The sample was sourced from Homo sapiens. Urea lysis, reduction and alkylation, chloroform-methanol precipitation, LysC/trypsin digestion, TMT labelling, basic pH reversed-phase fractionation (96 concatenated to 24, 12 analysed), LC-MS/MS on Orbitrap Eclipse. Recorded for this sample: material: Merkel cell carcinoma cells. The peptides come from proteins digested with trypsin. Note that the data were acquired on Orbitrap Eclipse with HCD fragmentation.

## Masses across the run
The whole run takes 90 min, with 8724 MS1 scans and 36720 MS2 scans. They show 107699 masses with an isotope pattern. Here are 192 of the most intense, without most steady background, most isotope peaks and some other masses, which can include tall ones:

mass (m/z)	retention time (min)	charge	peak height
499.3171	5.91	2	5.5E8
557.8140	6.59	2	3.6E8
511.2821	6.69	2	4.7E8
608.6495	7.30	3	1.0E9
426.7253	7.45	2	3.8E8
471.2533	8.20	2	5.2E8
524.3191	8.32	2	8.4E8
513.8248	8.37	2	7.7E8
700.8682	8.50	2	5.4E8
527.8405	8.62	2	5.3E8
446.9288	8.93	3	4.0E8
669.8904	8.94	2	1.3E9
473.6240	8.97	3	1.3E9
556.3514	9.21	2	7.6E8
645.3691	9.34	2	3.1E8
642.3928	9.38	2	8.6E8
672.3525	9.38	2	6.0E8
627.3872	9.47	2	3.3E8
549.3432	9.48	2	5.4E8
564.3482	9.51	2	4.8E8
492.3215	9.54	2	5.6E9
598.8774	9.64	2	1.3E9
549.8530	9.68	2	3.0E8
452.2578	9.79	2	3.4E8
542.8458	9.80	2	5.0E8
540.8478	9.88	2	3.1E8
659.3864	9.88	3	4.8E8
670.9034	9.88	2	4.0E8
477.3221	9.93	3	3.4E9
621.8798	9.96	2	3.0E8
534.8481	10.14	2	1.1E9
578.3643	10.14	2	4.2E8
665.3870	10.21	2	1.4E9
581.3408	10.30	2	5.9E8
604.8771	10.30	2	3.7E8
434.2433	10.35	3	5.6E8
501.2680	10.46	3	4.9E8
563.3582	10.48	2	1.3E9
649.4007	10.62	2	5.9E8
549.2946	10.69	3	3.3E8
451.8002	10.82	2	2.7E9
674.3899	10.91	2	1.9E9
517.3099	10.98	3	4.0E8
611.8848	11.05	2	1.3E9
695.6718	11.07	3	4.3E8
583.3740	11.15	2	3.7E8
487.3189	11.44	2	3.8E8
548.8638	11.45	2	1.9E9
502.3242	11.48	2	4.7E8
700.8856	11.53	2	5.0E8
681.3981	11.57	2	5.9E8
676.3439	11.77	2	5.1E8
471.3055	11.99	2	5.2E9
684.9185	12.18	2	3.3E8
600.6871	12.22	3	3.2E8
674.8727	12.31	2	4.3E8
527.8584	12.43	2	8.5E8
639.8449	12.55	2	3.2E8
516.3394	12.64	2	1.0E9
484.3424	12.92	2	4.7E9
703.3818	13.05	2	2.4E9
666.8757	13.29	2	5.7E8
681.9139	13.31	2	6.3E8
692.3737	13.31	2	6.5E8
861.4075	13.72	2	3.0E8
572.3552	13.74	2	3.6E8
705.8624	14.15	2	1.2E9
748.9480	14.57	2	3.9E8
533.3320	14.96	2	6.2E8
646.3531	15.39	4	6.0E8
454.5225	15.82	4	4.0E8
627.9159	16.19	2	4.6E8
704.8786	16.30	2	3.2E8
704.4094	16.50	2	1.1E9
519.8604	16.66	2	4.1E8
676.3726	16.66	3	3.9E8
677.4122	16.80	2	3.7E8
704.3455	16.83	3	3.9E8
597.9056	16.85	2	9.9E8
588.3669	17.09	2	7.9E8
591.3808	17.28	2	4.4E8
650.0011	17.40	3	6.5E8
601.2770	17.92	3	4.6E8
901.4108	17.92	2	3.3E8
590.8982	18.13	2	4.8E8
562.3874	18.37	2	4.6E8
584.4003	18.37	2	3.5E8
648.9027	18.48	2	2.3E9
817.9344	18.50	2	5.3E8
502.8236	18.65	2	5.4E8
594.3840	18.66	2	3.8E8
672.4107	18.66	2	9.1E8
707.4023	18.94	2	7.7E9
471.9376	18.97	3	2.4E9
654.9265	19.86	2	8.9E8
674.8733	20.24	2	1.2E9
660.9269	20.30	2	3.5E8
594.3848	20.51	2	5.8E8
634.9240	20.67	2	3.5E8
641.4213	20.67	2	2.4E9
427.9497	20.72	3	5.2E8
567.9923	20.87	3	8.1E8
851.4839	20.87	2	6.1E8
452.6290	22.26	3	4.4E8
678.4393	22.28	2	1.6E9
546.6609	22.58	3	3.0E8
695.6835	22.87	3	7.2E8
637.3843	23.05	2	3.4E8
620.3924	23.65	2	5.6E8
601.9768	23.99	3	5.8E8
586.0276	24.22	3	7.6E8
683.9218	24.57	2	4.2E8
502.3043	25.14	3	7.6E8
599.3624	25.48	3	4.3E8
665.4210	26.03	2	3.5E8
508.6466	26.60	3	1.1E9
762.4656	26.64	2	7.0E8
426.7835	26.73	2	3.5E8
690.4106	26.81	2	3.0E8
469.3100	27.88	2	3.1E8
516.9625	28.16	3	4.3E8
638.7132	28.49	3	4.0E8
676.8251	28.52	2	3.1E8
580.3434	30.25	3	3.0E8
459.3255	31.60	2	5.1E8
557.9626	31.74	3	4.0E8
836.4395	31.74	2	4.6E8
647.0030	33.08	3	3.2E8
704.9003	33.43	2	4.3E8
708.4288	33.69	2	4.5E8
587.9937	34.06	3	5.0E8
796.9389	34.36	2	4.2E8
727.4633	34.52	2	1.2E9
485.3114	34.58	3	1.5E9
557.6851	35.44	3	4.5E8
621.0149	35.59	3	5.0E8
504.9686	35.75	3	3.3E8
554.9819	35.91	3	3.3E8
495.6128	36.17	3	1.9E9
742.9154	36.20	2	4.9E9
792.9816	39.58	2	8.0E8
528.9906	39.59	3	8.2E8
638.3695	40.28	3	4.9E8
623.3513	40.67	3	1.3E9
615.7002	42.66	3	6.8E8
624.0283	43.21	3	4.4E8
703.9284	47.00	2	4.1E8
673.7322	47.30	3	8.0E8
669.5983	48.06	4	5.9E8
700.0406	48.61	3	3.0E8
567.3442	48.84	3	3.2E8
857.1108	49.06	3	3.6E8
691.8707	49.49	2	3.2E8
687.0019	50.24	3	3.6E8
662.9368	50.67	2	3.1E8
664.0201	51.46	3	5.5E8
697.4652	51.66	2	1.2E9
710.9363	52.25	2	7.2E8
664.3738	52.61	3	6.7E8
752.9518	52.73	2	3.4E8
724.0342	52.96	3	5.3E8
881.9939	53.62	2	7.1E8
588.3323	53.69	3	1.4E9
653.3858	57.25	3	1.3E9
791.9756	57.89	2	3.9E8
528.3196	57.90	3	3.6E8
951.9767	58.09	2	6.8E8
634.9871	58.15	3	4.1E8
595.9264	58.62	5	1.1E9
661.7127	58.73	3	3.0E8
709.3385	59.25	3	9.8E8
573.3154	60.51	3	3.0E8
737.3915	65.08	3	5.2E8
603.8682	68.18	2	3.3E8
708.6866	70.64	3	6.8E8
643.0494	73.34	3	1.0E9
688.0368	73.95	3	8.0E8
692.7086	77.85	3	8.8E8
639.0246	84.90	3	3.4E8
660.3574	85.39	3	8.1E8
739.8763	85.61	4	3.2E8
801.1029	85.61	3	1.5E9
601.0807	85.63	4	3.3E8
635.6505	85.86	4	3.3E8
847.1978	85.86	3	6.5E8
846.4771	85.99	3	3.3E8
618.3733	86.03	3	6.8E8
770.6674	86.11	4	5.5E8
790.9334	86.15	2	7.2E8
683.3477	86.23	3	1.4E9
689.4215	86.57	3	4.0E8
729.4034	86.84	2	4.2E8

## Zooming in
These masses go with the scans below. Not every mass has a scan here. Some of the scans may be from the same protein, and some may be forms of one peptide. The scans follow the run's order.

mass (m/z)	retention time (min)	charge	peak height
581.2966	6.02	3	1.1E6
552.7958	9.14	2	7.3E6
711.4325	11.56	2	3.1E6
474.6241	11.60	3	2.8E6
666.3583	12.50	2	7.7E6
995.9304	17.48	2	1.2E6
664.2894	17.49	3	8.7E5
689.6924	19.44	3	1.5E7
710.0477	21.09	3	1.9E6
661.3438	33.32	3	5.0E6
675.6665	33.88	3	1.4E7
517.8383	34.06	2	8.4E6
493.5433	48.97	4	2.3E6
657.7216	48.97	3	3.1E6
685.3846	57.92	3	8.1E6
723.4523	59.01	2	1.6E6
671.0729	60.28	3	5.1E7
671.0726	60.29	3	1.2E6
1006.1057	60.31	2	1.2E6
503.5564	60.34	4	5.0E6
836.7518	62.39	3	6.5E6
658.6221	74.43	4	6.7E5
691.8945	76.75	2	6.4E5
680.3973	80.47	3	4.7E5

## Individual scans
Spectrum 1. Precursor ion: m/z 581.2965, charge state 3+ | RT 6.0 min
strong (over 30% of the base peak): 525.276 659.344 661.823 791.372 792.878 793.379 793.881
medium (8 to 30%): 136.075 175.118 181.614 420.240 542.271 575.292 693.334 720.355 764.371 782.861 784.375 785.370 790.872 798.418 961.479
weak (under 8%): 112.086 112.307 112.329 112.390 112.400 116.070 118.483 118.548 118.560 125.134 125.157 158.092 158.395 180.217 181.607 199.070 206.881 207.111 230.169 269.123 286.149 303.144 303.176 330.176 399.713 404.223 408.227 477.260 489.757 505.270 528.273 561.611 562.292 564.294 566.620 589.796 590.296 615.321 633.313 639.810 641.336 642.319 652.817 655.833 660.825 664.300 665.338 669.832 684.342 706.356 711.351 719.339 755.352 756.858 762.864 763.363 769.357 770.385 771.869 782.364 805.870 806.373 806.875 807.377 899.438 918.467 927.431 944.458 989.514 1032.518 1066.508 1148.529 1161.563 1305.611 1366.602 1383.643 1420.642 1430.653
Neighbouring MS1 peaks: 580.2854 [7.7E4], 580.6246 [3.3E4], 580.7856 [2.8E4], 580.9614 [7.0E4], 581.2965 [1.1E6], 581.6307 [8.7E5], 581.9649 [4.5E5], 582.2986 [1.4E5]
Ions assigned: 112.086 = Imm-R-NH3, 136.075 = Imm-Y, 158.092 = y1-NH3, 175.118 = y1, 286.149 = y2-NH3, 303.176 = y2, 330.176 = y6 2+, 399.713 = y7-NH3 2+, 404.223 = y3, 408.227 = y7 2+, 420.240 = b1, 477.260 = b2, 489.757 = y8 2+, 505.270 = y4, 525.276 = y9 2+, 542.271 = b7 2+, 562.292 = y5, 564.294 = b3, 575.292 = precursor-H2O 3+, 589.796 = y10 2+, 590.296 = y10 2+ M+1, 633.313 = y11 2+, 641.336 = y6-H2O, 642.319 = y6-NH3, 652.817 = y12-H2O 2+, 659.344 = y6, 660.825 = b10-H2O 2+, 661.823 = y12 2+, 665.338 = a4, 669.832 = b10 2+, 693.334 = b4, 711.351 = b11-H2O 2+, 720.355 = b11 2+, 764.371 = b5, 798.418 = y7-NH3, 899.438 = a6, 927.431 = b6, 961.479 = y8-NH3, 1032.518 = y9-NH3, 1066.508 = b7-NH3, 1161.563 = y10-NH3, 1305.611 = y12-NH3
Peptide: [+304.2071]-DGSEAYRPGTTQR
Confidence: 99%
Other candidates: none close

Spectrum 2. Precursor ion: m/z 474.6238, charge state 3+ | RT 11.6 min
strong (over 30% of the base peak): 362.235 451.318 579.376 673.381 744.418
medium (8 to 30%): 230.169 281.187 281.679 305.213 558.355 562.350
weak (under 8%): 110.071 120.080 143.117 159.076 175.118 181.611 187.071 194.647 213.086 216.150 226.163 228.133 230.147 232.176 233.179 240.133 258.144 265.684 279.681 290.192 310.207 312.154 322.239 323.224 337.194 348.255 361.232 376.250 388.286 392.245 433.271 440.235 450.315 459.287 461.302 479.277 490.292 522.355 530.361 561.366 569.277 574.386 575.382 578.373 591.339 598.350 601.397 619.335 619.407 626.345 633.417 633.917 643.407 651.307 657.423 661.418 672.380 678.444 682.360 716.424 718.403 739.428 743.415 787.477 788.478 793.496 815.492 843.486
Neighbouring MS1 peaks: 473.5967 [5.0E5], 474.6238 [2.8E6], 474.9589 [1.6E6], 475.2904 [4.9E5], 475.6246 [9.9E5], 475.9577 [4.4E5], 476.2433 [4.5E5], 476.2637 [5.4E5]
Ions assigned: 159.076 = int. DA-CO, 187.071 = int. DA, 226.163 = y1 2+, 228.133 = int. VQ, 281.679 = y2-NH3 2+, 290.192 = y2 2+, 305.213 = cleaved tag, 312.154 = int. PVD, 362.235 = b1, 451.318 = y1, 459.287 = b2, 530.361 = a3, 558.355 = b3, 561.366 = y2-H2O, 562.350 = y2-NH3, 579.376 = y2, 661.418 = y3-NH3, 673.381 = b4, 678.444 = y3, 716.424 = a5, 744.418 = b5, 815.492 = a6, 843.486 = b6
Peptide: [+304.2071]-GPVDAVQK[+304.2071]
Confidence: 99%
Other candidates: none close

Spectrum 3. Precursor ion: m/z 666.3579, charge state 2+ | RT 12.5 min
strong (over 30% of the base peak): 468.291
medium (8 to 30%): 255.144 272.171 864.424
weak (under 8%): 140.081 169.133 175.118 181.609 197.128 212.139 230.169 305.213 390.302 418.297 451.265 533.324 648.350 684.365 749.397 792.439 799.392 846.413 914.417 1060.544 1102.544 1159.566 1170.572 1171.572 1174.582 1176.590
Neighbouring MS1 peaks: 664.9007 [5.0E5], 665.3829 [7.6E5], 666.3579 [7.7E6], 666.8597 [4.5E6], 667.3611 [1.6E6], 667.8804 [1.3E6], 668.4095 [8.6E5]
Ions assigned: 169.133 = int. PV-CO, 175.118 = y1, 197.128 = int. PV, 255.144 = y2-NH3, 272.171 = y2, 305.213 = cleaved tag, 390.302 = a1, 418.297 = b1, 451.265 = y4-NH3, 468.291 = y4, 533.324 = b2, 648.350 = b3, 684.365 = y6, 749.397 = b4, 799.392 = y7, 846.413 = b5-H2O, 864.424 = b5, 914.417 = y8, 1060.544 = b7
Peptide: [+304.2071]-LDDTDPVPR
Confidence: 99%
Other candidates: none close

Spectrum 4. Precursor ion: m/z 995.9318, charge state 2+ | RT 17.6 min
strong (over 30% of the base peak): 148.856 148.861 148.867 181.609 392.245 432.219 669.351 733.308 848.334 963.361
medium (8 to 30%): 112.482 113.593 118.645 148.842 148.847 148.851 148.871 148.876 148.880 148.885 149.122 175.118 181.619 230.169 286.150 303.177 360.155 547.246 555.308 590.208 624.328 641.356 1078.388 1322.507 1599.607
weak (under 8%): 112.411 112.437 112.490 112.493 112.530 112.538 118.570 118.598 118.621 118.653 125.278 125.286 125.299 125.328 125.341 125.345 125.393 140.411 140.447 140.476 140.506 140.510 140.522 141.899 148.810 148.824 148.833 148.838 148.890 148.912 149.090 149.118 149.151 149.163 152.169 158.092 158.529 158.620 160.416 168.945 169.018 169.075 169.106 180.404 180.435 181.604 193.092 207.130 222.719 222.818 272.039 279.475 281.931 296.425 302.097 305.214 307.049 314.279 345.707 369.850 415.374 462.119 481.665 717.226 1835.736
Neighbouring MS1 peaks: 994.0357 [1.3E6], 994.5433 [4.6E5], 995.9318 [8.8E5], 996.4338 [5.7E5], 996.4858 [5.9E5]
Ions assigned: 158.092 = y1-NH3, 175.118 = y1, 286.150 = y3-NH3, 302.097 = int. DGE, 303.177 = y3, 305.214 = cleaved tag, 360.155 = int. PFD, 392.245 = b1, 432.219 = y4, 547.246 = y5, 555.308 = b2, 590.208 = int. PFDDD, 641.356 = a3, 669.351 = b3, 733.308 = y7, 848.334 = y8, 963.361 = y9, 1078.388 = y10, 1322.507 = y12, 1599.607 = y14
Peptide: [+304.2071]-SYNPFDDDGEDEGAR
Confidence: 99%
Other candidates: none close

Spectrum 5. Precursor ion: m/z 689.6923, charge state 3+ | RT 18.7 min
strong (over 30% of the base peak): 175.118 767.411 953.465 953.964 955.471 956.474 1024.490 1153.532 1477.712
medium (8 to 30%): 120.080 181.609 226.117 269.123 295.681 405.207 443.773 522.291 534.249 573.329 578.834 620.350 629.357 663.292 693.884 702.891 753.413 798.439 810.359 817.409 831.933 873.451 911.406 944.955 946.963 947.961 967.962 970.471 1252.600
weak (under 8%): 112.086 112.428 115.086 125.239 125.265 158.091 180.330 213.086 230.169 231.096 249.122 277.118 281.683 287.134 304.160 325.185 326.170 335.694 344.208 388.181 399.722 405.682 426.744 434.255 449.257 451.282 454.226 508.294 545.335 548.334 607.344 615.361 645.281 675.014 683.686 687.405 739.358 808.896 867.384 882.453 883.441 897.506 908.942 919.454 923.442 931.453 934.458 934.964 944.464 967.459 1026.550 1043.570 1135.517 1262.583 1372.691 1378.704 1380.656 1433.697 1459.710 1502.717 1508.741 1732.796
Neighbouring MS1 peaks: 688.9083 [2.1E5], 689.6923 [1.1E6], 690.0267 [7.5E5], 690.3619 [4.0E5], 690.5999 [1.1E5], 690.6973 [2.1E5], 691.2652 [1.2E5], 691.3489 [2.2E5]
Ions assigned: 112.086 = Imm-R-NH3, 120.080 = Imm-F, 158.091 = y1-NH3, 175.118 = y1, 213.086 = int. ET-H2O, 226.117 = int. PQ, 231.096 = int. ET, 249.122 = int. TF, 277.118 = int. FE, 287.134 = y2-NH3, 295.681 = b2 2+, 304.160 = y2, 325.185 = int. PQV, 335.694 = b3-NH3 2+, 344.208 = b3 2+, 388.181 = y3-NH3, 399.722 = b4-NH3 2+, 405.207 = y3, 405.682 = y6 2+, 434.255 = b1, 449.257 = b5-NH3 2+, 454.226 = int. PQVE, 522.291 = b6 2+, 534.249 = y4, 573.329 = b2-NH3, 578.834 = b7 2+, 620.350 = b8-H2O 2+, 629.357 = b8 2+, 645.281 = y5-H2O, 663.292 = y5, 683.686 = precursor-H2O 3+, 687.405 = b3, 693.884 = b9-H2O 2+, 702.891 = b9 2+, 739.358 = y12 2+, 767.411 = b10 2+, 798.439 = b4-NH3, 808.896 = y13-NH3 2+, 810.359 = y6, 817.409 = y13 2+, 831.933 = b11 2+, 873.451 = b12-H2O 2+, 882.453 = b12 2+, 897.506 = b5-NH3, 911.406 = y7, 1024.490 = y8, 1026.550 = b6-NH3, 1043.570 = b6, 1135.517 = y9-H2O, 1153.532 = y9, 1252.600 = y10, 1380.656 = y11, 1459.710 = y12-H2O, 1477.712 = y12
Peptide: [+304.2071]-ERPQVELTFEETER
Confidence: 99%
Other candidates: none close

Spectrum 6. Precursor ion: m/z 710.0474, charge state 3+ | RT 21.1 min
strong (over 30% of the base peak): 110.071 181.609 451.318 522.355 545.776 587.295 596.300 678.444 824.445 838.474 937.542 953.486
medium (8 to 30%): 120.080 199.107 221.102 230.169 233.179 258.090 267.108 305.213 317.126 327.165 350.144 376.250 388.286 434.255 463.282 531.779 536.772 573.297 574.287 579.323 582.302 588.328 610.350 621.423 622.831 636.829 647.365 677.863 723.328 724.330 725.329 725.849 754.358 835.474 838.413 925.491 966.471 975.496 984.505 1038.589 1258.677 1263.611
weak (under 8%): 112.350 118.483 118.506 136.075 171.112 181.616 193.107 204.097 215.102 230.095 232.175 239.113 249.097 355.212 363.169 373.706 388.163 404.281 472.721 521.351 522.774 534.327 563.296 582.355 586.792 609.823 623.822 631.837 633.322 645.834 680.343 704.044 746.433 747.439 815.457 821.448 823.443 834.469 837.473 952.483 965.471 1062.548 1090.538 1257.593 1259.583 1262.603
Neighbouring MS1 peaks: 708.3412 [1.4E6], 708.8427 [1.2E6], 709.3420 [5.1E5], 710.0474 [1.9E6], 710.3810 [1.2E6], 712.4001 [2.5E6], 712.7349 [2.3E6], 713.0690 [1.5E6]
Ions assigned: 110.071 = Imm-H, 120.080 = Imm-F, 171.112 = int. VA, 215.102 = int. VD, 221.102 = int. HT-H2O, 239.113 = int. HT, 249.097 = int. EH-H2O, 267.108 = int. EH, 305.213 = cleaved tag, 317.126 = int. VC[+57.0215]G, 376.250 = b1, 388.163 = int. C[+57.0215]GVA, 451.318 = y1, 463.282 = b2, 522.355 = y2, 536.772 = b7-H2O 2+, 545.776 = b7 2+, 579.323 = y8-H2O 2+, 582.355 = a3, 587.295 = b8-H2O 2+, 588.328 = y8 2+, 596.300 = b8 2+, 610.350 = b3, 621.423 = y3, 636.829 = b9-H2O 2+, 645.834 = b9 2+, 678.444 = y4, 704.044 = precursor-H2O 3+, 725.849 = b10 2+, 754.358 = b11 2+, 821.448 = y5-NH3, 824.445 = b5, 838.474 = y5, 925.491 = a6, 937.542 = y6, 953.486 = b6, 1038.589 = y7, 1062.548 = a7, 1090.538 = b7
Peptide: [+304.2071]-ASFVDEHTVC[+57.0215]GVAK[+304.2071]
Confidence: 99%
Other candidates: none close

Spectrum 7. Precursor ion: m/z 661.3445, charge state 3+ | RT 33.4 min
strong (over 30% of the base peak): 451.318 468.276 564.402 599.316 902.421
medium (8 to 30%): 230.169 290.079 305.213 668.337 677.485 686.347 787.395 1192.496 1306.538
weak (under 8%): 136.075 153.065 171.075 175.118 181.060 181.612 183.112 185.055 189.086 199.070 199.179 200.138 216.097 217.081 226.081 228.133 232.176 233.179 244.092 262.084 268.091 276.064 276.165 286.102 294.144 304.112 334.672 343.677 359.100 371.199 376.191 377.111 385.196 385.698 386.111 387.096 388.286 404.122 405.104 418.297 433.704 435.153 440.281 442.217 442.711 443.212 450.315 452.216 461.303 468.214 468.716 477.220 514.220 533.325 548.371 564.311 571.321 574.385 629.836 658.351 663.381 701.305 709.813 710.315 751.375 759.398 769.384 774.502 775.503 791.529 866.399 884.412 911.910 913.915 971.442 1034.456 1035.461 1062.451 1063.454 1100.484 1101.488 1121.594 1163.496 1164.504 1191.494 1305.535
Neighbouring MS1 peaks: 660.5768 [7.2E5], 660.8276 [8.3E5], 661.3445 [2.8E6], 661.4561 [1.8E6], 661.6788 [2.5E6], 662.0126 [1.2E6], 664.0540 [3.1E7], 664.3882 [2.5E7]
Ions assigned: 136.075 = Imm-Y, 171.075 = int. ST-H2O, 189.086 = int. ST, 199.070 = int. TD-H2O, 200.138 = int. NL-CO, 216.097 = int. EN-CO, 217.081 = int. TD, 226.081 = int. EN-H2O, 228.133 = int. NL, 244.092 = int. EN, 262.084 = int. C[+57.0215]E-CO, 276.064 = int. DC[+57.0215], 286.102 = int. STD-H2O, 290.079 = int. C[+57.0215]E, 304.112 = int. STD, 305.213 = cleaved tag, 359.100 = int. TDC[+57.0215]-H2O, 377.111 = int. TDC[+57.0215], 386.111 = int. C[+57.0215]EN-H2O, 387.096 = int. DC[+57.0215]E-H2O, 404.122 = int. C[+57.0215]EN, 405.104 = int. DC[+57.0215]E, 435.153 = int. MSTD, 440.281 = a1, 451.318 = y1, 468.276 = b1, 564.402 = y2, 571.321 = a2, 599.316 = b2, 658.351 = a3, 668.337 = b3-H2O, 677.485 = y3, 686.347 = b3, 759.398 = a4, 769.384 = b4-H2O, 774.502 = y4-NH3, 787.395 = b4, 791.529 = y4, 884.412 = b5-H2O, 902.421 = b5, 1034.456 = a6, 1035.461 = a6 M+1, 1062.451 = b6, 1163.496 = a7, 1164.504 = a7 M+1, 1191.494 = b7, 1192.496 = b7 M+1, 1305.535 = b8
Peptide: [+304.2071]-YMSTDC[+57.0215]ENLLK[+304.2071]
Confidence: 99%
Other candidates: none close

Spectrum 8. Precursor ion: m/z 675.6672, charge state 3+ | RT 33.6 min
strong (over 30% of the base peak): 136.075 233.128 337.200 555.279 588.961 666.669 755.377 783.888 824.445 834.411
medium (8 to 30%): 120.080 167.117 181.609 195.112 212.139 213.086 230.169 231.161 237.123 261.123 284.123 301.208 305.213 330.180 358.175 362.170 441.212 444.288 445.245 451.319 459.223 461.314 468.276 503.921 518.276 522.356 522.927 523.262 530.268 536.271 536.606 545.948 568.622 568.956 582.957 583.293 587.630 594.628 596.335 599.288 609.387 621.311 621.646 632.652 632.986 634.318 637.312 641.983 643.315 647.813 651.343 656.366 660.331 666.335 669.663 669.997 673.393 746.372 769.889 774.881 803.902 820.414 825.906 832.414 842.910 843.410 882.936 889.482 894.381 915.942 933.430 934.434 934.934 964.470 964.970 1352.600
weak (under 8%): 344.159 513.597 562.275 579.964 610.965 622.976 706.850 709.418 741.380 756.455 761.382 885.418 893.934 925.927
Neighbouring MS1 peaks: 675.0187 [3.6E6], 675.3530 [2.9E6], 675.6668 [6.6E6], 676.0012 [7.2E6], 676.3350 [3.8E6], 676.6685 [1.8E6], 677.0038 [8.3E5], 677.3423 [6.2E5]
Ions assigned: -
Peptide: no confident match

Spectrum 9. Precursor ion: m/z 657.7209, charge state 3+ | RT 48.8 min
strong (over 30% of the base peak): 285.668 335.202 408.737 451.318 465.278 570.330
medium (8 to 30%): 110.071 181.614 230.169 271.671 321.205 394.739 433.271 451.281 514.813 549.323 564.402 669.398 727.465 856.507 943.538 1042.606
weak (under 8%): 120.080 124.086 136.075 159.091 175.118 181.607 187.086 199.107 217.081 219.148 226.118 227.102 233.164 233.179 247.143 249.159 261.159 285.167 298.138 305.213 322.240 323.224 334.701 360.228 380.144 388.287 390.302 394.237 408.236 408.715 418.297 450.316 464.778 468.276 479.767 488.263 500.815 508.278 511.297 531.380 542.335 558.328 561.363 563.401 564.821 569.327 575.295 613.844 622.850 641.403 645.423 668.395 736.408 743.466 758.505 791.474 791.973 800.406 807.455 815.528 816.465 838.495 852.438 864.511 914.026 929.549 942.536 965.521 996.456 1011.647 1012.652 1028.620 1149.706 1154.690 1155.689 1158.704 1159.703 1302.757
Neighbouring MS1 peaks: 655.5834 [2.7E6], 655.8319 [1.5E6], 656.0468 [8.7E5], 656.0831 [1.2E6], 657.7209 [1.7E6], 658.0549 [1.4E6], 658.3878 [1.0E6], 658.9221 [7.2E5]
Ions assigned: 110.071 = Imm-H, 120.080 = Imm-F, 136.075 = Imm-Y, 217.081 = int. SE, 219.148 = int. VF-CO, 233.164 = int. FL-CO, 247.143 = int. VF, 261.159 = int. FL, 285.668 = b2 2+, 305.213 = cleaved tag, 335.202 = b3 2+, 360.228 = int. VFL, 380.144 = int. SEY, 408.737 = b4 2+, 433.271 = b1, 451.318 = y1, 465.278 = b5 2+, 514.813 = b6 2+, 542.335 = a2, 549.323 = b7-H2O 2+, 558.328 = b7 2+, 564.402 = y2, 570.330 = b2, 613.844 = b8-H2O 2+, 622.850 = b8 2+, 641.403 = a3, 669.398 = b3, 727.465 = y3, 816.465 = b4, 838.495 = y4-H2O, 856.507 = y4, 929.549 = b5, 943.538 = y5, 1028.620 = b6, 1042.606 = y6, 1155.689 = y7, 1302.757 = y8
Peptide: [+304.2071]-QHVFLVSEYLK[+304.2071]
Confidence: 99%
Other candidates: none close

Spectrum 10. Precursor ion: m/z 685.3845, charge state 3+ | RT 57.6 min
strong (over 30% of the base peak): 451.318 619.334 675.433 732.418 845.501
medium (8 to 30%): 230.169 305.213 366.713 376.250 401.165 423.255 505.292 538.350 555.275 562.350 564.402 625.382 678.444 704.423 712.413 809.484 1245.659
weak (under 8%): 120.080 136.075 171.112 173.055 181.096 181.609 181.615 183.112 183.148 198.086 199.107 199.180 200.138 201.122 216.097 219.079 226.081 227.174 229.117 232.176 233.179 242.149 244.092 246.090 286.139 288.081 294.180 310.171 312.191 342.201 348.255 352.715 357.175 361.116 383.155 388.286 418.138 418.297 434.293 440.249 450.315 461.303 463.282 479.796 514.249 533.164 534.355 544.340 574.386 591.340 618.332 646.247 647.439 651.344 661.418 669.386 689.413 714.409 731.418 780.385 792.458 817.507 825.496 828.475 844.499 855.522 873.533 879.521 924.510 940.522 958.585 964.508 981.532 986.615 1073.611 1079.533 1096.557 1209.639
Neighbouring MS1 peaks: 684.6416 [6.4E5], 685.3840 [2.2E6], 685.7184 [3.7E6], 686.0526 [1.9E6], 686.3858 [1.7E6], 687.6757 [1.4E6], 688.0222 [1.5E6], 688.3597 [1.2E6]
Ions assigned: 173.055 = int. DG, 199.180 = int. LL-CO, 201.122 = int. LD-CO, 216.097 = int. EN-CO, 226.081 = int. EN-H2O, 227.174 = int. LL, 229.117 = int. LD, 244.092 = int. EN, 246.090 = int. MN, 286.139 = int. LDG, 288.081 = int. DGD, 305.213 = cleaved tag, 342.201 = int. LLD, 348.255 = a1, 357.175 = int. ENL, 361.116 = int. DMN, 376.250 = b1, 401.165 = int. LDGD, 418.138 = int. GDMN, 434.293 = y1-NH3, 451.318 = y1, 505.292 = b2, 564.402 = y2, 591.340 = a3, 619.334 = b3, 661.418 = y3-NH3, 678.444 = y3, 704.423 = a4, 714.409 = b4-H2O, 732.418 = b4, 792.458 = y4-NH3, 809.484 = y4, 817.507 = a5, 828.475 = b5-NH3, 845.501 = b5, 924.510 = y5, 958.585 = b6, 964.508 = y6-NH3, 981.532 = y6, 1073.611 = b7, 1079.533 = y7-NH3, 1096.557 = y7, 1209.639 = y8, 1245.659 = b9
Peptide: [+304.2071]-AENLLLDGDMNIK[+304.2071]
Confidence: 99%
Other candidates: none close
Looks chimeric with: [+304.2071]-ASVIPTLQDLSSSK[+304.2071], 3+, precursor 685.40. Ions: 463.282 = b2, 538.350 = y2, 562.350 = b3, 625.382 = y3, 675.433 = b4, 712.413 = y4, 825.496 = y5, 873.533 = b6, 940.522 = y6, 986.615 = b7

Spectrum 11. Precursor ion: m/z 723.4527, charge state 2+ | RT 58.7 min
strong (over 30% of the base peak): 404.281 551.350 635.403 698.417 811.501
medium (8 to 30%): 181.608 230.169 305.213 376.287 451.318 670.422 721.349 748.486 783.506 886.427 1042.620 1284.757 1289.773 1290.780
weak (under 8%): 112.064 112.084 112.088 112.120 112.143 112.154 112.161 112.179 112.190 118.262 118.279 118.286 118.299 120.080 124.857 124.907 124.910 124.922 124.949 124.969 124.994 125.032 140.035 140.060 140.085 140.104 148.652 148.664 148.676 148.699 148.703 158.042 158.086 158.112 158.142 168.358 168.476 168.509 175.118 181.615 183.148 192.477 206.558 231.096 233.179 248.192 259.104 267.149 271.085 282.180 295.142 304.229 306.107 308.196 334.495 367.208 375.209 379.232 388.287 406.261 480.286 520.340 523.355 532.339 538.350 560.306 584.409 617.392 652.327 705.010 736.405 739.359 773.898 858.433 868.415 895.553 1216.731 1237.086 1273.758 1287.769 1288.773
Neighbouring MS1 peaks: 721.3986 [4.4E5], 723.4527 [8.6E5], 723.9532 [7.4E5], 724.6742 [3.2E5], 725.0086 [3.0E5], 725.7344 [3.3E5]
Ions assigned: 120.080 = Imm-F, 267.149 = int. FF-CO, 295.142 = int. FF, 305.213 = cleaved tag, 376.287 = a1, 404.281 = b1, 451.318 = y1, 520.340 = y2-H2O, 523.355 = a2, 538.350 = y2, 551.350 = b2, 617.392 = y3-H2O, 635.403 = y3, 670.422 = a3, 698.417 = b3, 748.486 = y4, 783.506 = a4, 811.501 = b4, 895.553 = y5, 1042.620 = y6
Peptide: [+304.2071]-VFFLPSK[+304.2071]
Confidence: 99%
Other candidates: none close

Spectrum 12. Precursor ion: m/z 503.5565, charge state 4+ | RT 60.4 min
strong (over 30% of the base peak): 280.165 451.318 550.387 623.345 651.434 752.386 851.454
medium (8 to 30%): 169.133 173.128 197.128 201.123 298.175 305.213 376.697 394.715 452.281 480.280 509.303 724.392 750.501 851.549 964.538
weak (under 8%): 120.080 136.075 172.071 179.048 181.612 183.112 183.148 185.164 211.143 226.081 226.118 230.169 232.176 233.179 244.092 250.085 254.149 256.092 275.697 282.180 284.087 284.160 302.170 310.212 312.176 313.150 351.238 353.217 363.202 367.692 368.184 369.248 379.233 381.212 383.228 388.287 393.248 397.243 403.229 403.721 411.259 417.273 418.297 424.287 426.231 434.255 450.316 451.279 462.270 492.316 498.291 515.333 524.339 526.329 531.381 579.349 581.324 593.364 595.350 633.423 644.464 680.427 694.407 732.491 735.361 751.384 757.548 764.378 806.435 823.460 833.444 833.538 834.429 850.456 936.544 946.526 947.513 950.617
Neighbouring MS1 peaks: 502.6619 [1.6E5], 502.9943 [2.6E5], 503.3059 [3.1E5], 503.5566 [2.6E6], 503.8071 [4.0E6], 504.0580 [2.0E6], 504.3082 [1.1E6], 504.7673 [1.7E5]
Ions assigned: 120.080 = Imm-F, 169.133 = int. PV-CO, 172.071 = int. GN, 173.128 = int. VT-CO, 183.112 = int. VT-H2O, 183.148 = int. IP-CO, 197.128 = int. PV, 201.123 = int. VT, 211.143 = int. IP, 226.081 = int. NE-H2O, 244.092 = int. NE, 275.697 = y2 2+, 280.165 = int. PVT-H2O, 284.160 = int. TVT-H2O, 298.175 = int. PVT, 302.170 = int. TVT, 305.213 = cleaved tag, 310.212 = int. VIP, 397.243 = int. PVTV, 411.259 = int. IPVT, 417.273 = y5-H2O 2+, 424.287 = a1, 451.318 = y1, 452.281 = b1, 498.291 = int. PVTVT, 509.303 = b2, 515.333 = y7-H2O 2+, 524.339 = y7 2+, 550.387 = y2, 595.350 = a3, 623.345 = b3, 633.423 = y3-H2O, 651.434 = y3, 724.392 = a4, 732.491 = y4-H2O, 735.361 = b4-NH3, 750.501 = y4, 752.386 = b4, 823.460 = a5, 833.444 = b5-H2O, 833.538 = y5-H2O, 834.429 = b5-NH3, 851.454 = b5, 851.549 = y5, 936.544 = a6, 946.526 = b6-H2O, 947.513 = b6-NH3, 950.617 = y6, 964.538 = b6
Peptide: [+304.2071]-FGNEVIPVTVTVK[+304.2071]
Confidence: 99%
Other candidates: none close

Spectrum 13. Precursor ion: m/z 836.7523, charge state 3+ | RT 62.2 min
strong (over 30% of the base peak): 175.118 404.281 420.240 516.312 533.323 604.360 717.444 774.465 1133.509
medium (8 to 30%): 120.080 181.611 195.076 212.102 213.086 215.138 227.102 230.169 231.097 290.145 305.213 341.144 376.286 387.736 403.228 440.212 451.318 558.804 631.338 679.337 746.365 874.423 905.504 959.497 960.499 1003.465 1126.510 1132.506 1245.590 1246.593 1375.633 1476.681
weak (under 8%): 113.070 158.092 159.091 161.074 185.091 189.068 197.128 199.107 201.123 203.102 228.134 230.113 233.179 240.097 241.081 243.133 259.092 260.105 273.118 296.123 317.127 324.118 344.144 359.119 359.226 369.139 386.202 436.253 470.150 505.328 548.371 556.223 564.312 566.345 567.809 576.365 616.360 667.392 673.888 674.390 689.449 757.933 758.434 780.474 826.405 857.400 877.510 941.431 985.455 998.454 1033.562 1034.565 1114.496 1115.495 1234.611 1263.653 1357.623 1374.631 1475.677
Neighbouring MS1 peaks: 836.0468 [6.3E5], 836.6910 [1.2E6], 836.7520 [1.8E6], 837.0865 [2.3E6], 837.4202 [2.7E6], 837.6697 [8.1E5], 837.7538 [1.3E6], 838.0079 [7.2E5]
Ions assigned: 158.092 = y1-NH3, 161.074 = int. GM-CO, 175.118 = y1, 189.068 = int. GM, 203.102 = int. TE-CO, 212.102 = int. QT-H2O, 213.086 = int. TE-H2O, 215.138 = int. EI-CO, 230.113 = int. QT, 231.097 = int. TE, 241.081 = int. EE-H2O, 243.133 = int. EI, 259.092 = int. EE, 260.105 = int. MQ, 273.118 = y2-NH3, 290.145 = y2, 305.213 = cleaved tag, 317.127 = int. GMQ, 344.144 = int. DDI, 359.119 = int. QDD, 386.202 = y3-NH3, 403.228 = y3, 420.240 = b1, 505.328 = a2, 516.312 = y4, 533.323 = b2, 576.365 = a3, 604.360 = b3, 631.338 = y5, 689.449 = a4, 717.444 = b4, 746.365 = y6, 774.465 = b5, 857.400 = y7-NH3, 874.423 = y7, 877.510 = a6, 905.504 = b6, 985.455 = y8-H2O, 1003.465 = y8, 1033.562 = b7, 1034.565 = b7 M+1, 1114.496 = y9-H2O, 1115.495 = y9-H2O M+1, 1132.506 = y9, 1133.509 = y9 M+1, 1245.590 = y10, 1246.593 = y10 M+1, 1263.653 = b9, 1374.631 = y11, 1475.677 = y12
Peptide: [+304.2071]-DIALGMQTEIEEQDDILDR
Confidence: 99%
Other candidates: none close

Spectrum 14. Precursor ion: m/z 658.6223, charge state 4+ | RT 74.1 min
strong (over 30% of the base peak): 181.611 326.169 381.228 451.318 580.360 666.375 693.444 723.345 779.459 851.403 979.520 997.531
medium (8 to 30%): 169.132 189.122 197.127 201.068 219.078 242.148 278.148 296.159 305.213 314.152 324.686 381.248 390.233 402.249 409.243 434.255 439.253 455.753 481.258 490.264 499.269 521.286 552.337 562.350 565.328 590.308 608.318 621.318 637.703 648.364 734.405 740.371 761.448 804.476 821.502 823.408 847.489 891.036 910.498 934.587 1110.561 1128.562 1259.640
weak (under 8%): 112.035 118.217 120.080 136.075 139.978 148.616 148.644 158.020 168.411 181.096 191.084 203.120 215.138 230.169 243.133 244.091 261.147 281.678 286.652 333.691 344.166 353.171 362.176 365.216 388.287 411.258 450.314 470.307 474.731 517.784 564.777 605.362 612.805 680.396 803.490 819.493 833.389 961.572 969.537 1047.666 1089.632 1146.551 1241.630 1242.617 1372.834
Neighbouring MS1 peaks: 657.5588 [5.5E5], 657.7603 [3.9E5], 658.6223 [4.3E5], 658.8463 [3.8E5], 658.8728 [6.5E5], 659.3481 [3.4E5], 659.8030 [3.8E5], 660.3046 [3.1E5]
Ions assigned: 278.148 = int. PPT-H2O, 281.678 = y2-H2O 2+, 296.159 = int. PPT, 305.213 = cleaved tag, 326.169 = int. PVE, 402.249 = y4-H2O 2+, 409.243 = int. PPTI, 411.258 = y4 2+, 434.255 = b1, 439.253 = int. IPVE, 451.318 = y1, 521.286 = b2, 552.337 = int. PVEIL, 562.350 = y2-H2O, 580.360 = y2, 590.308 = b3-H2O, 605.362 = int. PPTIPV, 608.318 = b3, 680.396 = int. PVEILQ, 693.444 = y3, 723.345 = b4, 803.490 = y4-H2O, 804.476 = y4-NH3, 821.502 = y4, 823.408 = a5, 833.389 = b5-H2O, 851.403 = b5, 891.036 = y13 2+, 934.587 = y5, 1047.666 = y6, 1146.551 = b8, 1241.630 = b9-H2O, 1242.617 = b9-NH3, 1259.640 = b9, 1372.834 = y9
Peptide: [+304.2071]-ESSDQPPTIPVEILQLEK[+304.2071]
Confidence: 99%
Other candidates: none close

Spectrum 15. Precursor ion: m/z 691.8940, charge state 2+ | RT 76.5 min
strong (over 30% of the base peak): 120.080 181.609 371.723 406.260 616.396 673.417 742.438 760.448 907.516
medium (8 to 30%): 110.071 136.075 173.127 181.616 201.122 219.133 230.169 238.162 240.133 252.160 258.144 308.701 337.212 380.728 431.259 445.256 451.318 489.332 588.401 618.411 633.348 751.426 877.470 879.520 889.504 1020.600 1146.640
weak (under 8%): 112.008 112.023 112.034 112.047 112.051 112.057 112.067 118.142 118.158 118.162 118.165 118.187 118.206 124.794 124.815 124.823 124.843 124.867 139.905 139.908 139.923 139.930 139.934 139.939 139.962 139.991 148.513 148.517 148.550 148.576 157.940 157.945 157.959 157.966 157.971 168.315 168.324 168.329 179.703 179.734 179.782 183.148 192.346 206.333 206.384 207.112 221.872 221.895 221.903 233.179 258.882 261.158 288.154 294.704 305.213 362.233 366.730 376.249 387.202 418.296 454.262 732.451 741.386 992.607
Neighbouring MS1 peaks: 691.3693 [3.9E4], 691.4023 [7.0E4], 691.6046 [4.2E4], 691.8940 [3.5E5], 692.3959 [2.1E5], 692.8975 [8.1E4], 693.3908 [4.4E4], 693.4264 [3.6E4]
Ions assigned: 120.080 = Imm-F, 201.122 = y2-H2O, 219.133 = y2, 240.133 = int. IGS-H2O, 258.144 = int. IGS, 261.158 = int. FL, 288.154 = y3-H2O, 305.213 = cleaved tag, 406.260 = b1, 588.401 = a3, 616.396 = b3, 673.417 = b4, 732.451 = a5, 742.438 = b5-H2O, 760.448 = b5, 879.520 = a6, 889.504 = b6-H2O, 907.516 = b6, 992.607 = a7, 1020.600 = b7, 1146.640 = b9-H2O
Peptide: [+304.2071]-TPIGSFLGSLS
Confidence: 99%
Other candidates: none close

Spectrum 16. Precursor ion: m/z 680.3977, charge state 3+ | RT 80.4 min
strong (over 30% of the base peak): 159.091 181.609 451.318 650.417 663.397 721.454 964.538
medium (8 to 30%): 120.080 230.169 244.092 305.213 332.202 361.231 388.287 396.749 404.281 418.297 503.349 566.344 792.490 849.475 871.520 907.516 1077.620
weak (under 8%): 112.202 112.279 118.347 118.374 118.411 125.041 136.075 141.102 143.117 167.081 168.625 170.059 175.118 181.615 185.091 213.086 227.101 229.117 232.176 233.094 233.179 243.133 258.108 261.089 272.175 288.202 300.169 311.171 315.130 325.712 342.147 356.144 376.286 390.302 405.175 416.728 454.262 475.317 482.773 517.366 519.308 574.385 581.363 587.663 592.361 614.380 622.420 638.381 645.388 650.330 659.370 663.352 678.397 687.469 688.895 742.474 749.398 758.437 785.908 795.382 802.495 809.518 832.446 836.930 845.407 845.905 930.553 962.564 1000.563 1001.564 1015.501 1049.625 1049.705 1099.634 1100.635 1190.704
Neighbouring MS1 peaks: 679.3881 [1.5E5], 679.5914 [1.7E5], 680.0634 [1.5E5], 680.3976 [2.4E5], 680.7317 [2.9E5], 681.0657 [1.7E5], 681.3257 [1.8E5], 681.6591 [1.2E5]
Ions assigned: 120.080 = Imm-F, 159.091 = Imm-W, 185.091 = int. PD-CO, 213.086 = int. PD, 244.092 = int. ADG, 258.108 = int. AAD, 272.175 = int. LW-CO, 300.169 = int. LW, 305.213 = cleaved tag, 315.130 = int. AADG, 332.202 = y3 2+, 376.286 = a1, 404.281 = b1, 405.175 = int. FAAD, 416.728 = y4-NH3 2+, 451.318 = y1, 503.349 = b2, 566.344 = y2, 622.420 = a3, 645.388 = y3-H2O, 650.417 = b3, 663.397 = y3, 721.454 = b4, 792.490 = b5, 832.446 = y4-NH3, 849.475 = y4, 907.516 = b6, 962.564 = y5, 964.538 = b7, 1049.625 = a8, 1077.620 = b8, 1190.704 = b9
Peptide: [+304.2071]-VVFAADGILWPDK[+304.2071]
Confidence: 99%
Other candidates: none close

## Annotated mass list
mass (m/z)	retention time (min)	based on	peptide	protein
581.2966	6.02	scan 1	[+304.2071]-DGSEAYRPGTTQR	MARK1
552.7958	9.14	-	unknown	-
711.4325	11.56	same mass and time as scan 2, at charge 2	[+304.2071]-GPVDAVQK[+304.2071]	PLXNB2
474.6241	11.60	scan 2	[+304.2071]-GPVDAVQK[+304.2071]	PLXNB2
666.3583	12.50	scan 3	[+304.2071]-LDDTDPVPR	SNAP29
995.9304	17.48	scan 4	[+304.2071]-SYNPFDDDGEDEGAR	SNAP29
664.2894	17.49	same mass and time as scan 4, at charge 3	[+304.2071]-SYNPFDDDGEDEGAR	SNAP29
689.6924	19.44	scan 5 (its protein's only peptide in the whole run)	[+304.2071]-ERPQVELTFEETER	MRPL40 (rests on one peptide)
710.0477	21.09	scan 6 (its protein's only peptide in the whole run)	[+304.2071]-ASFVDEHTVC[+57.0215]GVAK[+304.2071]	TXNRD2 (rests on one peptide)
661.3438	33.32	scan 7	[+304.2071]-YMSTDC[+57.0215]ENLLK[+304.2071]	MARK1 (or a close relative)
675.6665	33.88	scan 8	unknown	-
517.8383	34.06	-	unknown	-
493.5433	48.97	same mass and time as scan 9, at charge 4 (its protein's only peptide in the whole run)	[+304.2071]-QHVFLVSEYLK[+304.2071]	RNASEH2B (rests on one peptide)
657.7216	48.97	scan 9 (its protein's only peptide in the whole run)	[+304.2071]-QHVFLVSEYLK[+304.2071]	RNASEH2B (rests on one peptide)
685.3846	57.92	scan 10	[+304.2071]-AENLLLDGDMNIK[+304.2071]	MARK1
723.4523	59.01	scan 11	[+304.2071]-VFFLPSK[+304.2071]	PLXNB2
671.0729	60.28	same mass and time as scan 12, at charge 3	[+304.2071]-FGNEVIPVTVTVK[+304.2071]	ACAT1
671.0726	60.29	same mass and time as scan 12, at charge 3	[+304.2071]-FGNEVIPVTVTVK[+304.2071]	ACAT1
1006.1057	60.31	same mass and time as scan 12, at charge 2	[+304.2071]-FGNEVIPVTVTVK[+304.2071]	ACAT1
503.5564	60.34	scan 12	[+304.2071]-FGNEVIPVTVTVK[+304.2071]	ACAT1
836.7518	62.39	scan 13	[+304.2071]-DIALGMQTEIEEQDDILDR	SNAP29
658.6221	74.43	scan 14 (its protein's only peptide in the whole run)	[+304.2071]-ESSDQPPTIPVEILQLEK[+304.2071]	GSTCD (rests on one peptide)
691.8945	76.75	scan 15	[+304.2071]-TPIGSFLGSLS	ACAT1
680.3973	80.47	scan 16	[+304.2071]-VVFAADGILWPDK[+304.2071]	PLOD2

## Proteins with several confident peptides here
- Scans 1, 7 and 10: 3 peptides of Serine/threonine-protein kinase MARK1 (MARK1, Q9P0L2). These scans cover residues 185-197, 279-289 and 571-583 of its 795 residues. 1 of the peptides could also come from a close relative.
- Scans 2 and 11: 2 peptides of Plexin-B2 (PLXNB2, O15031). These scans cover residues 1284-1290 and 1435-1442 of its 1838 residues.
- Scans 3, 4 and 13: 3 peptides of Synaptosomal-associated protein 29 (SNAP29, O95721). These scans cover residues 7-21, 170-178 and 218-236 of its 258 residues.
- Scans 12 and 15: 2 peptides of Acetyl-CoA acetyltransferase, mitochondrial (ACAT1, P24752). These scans cover residues 50-60 and 231-243 of its 427 residues.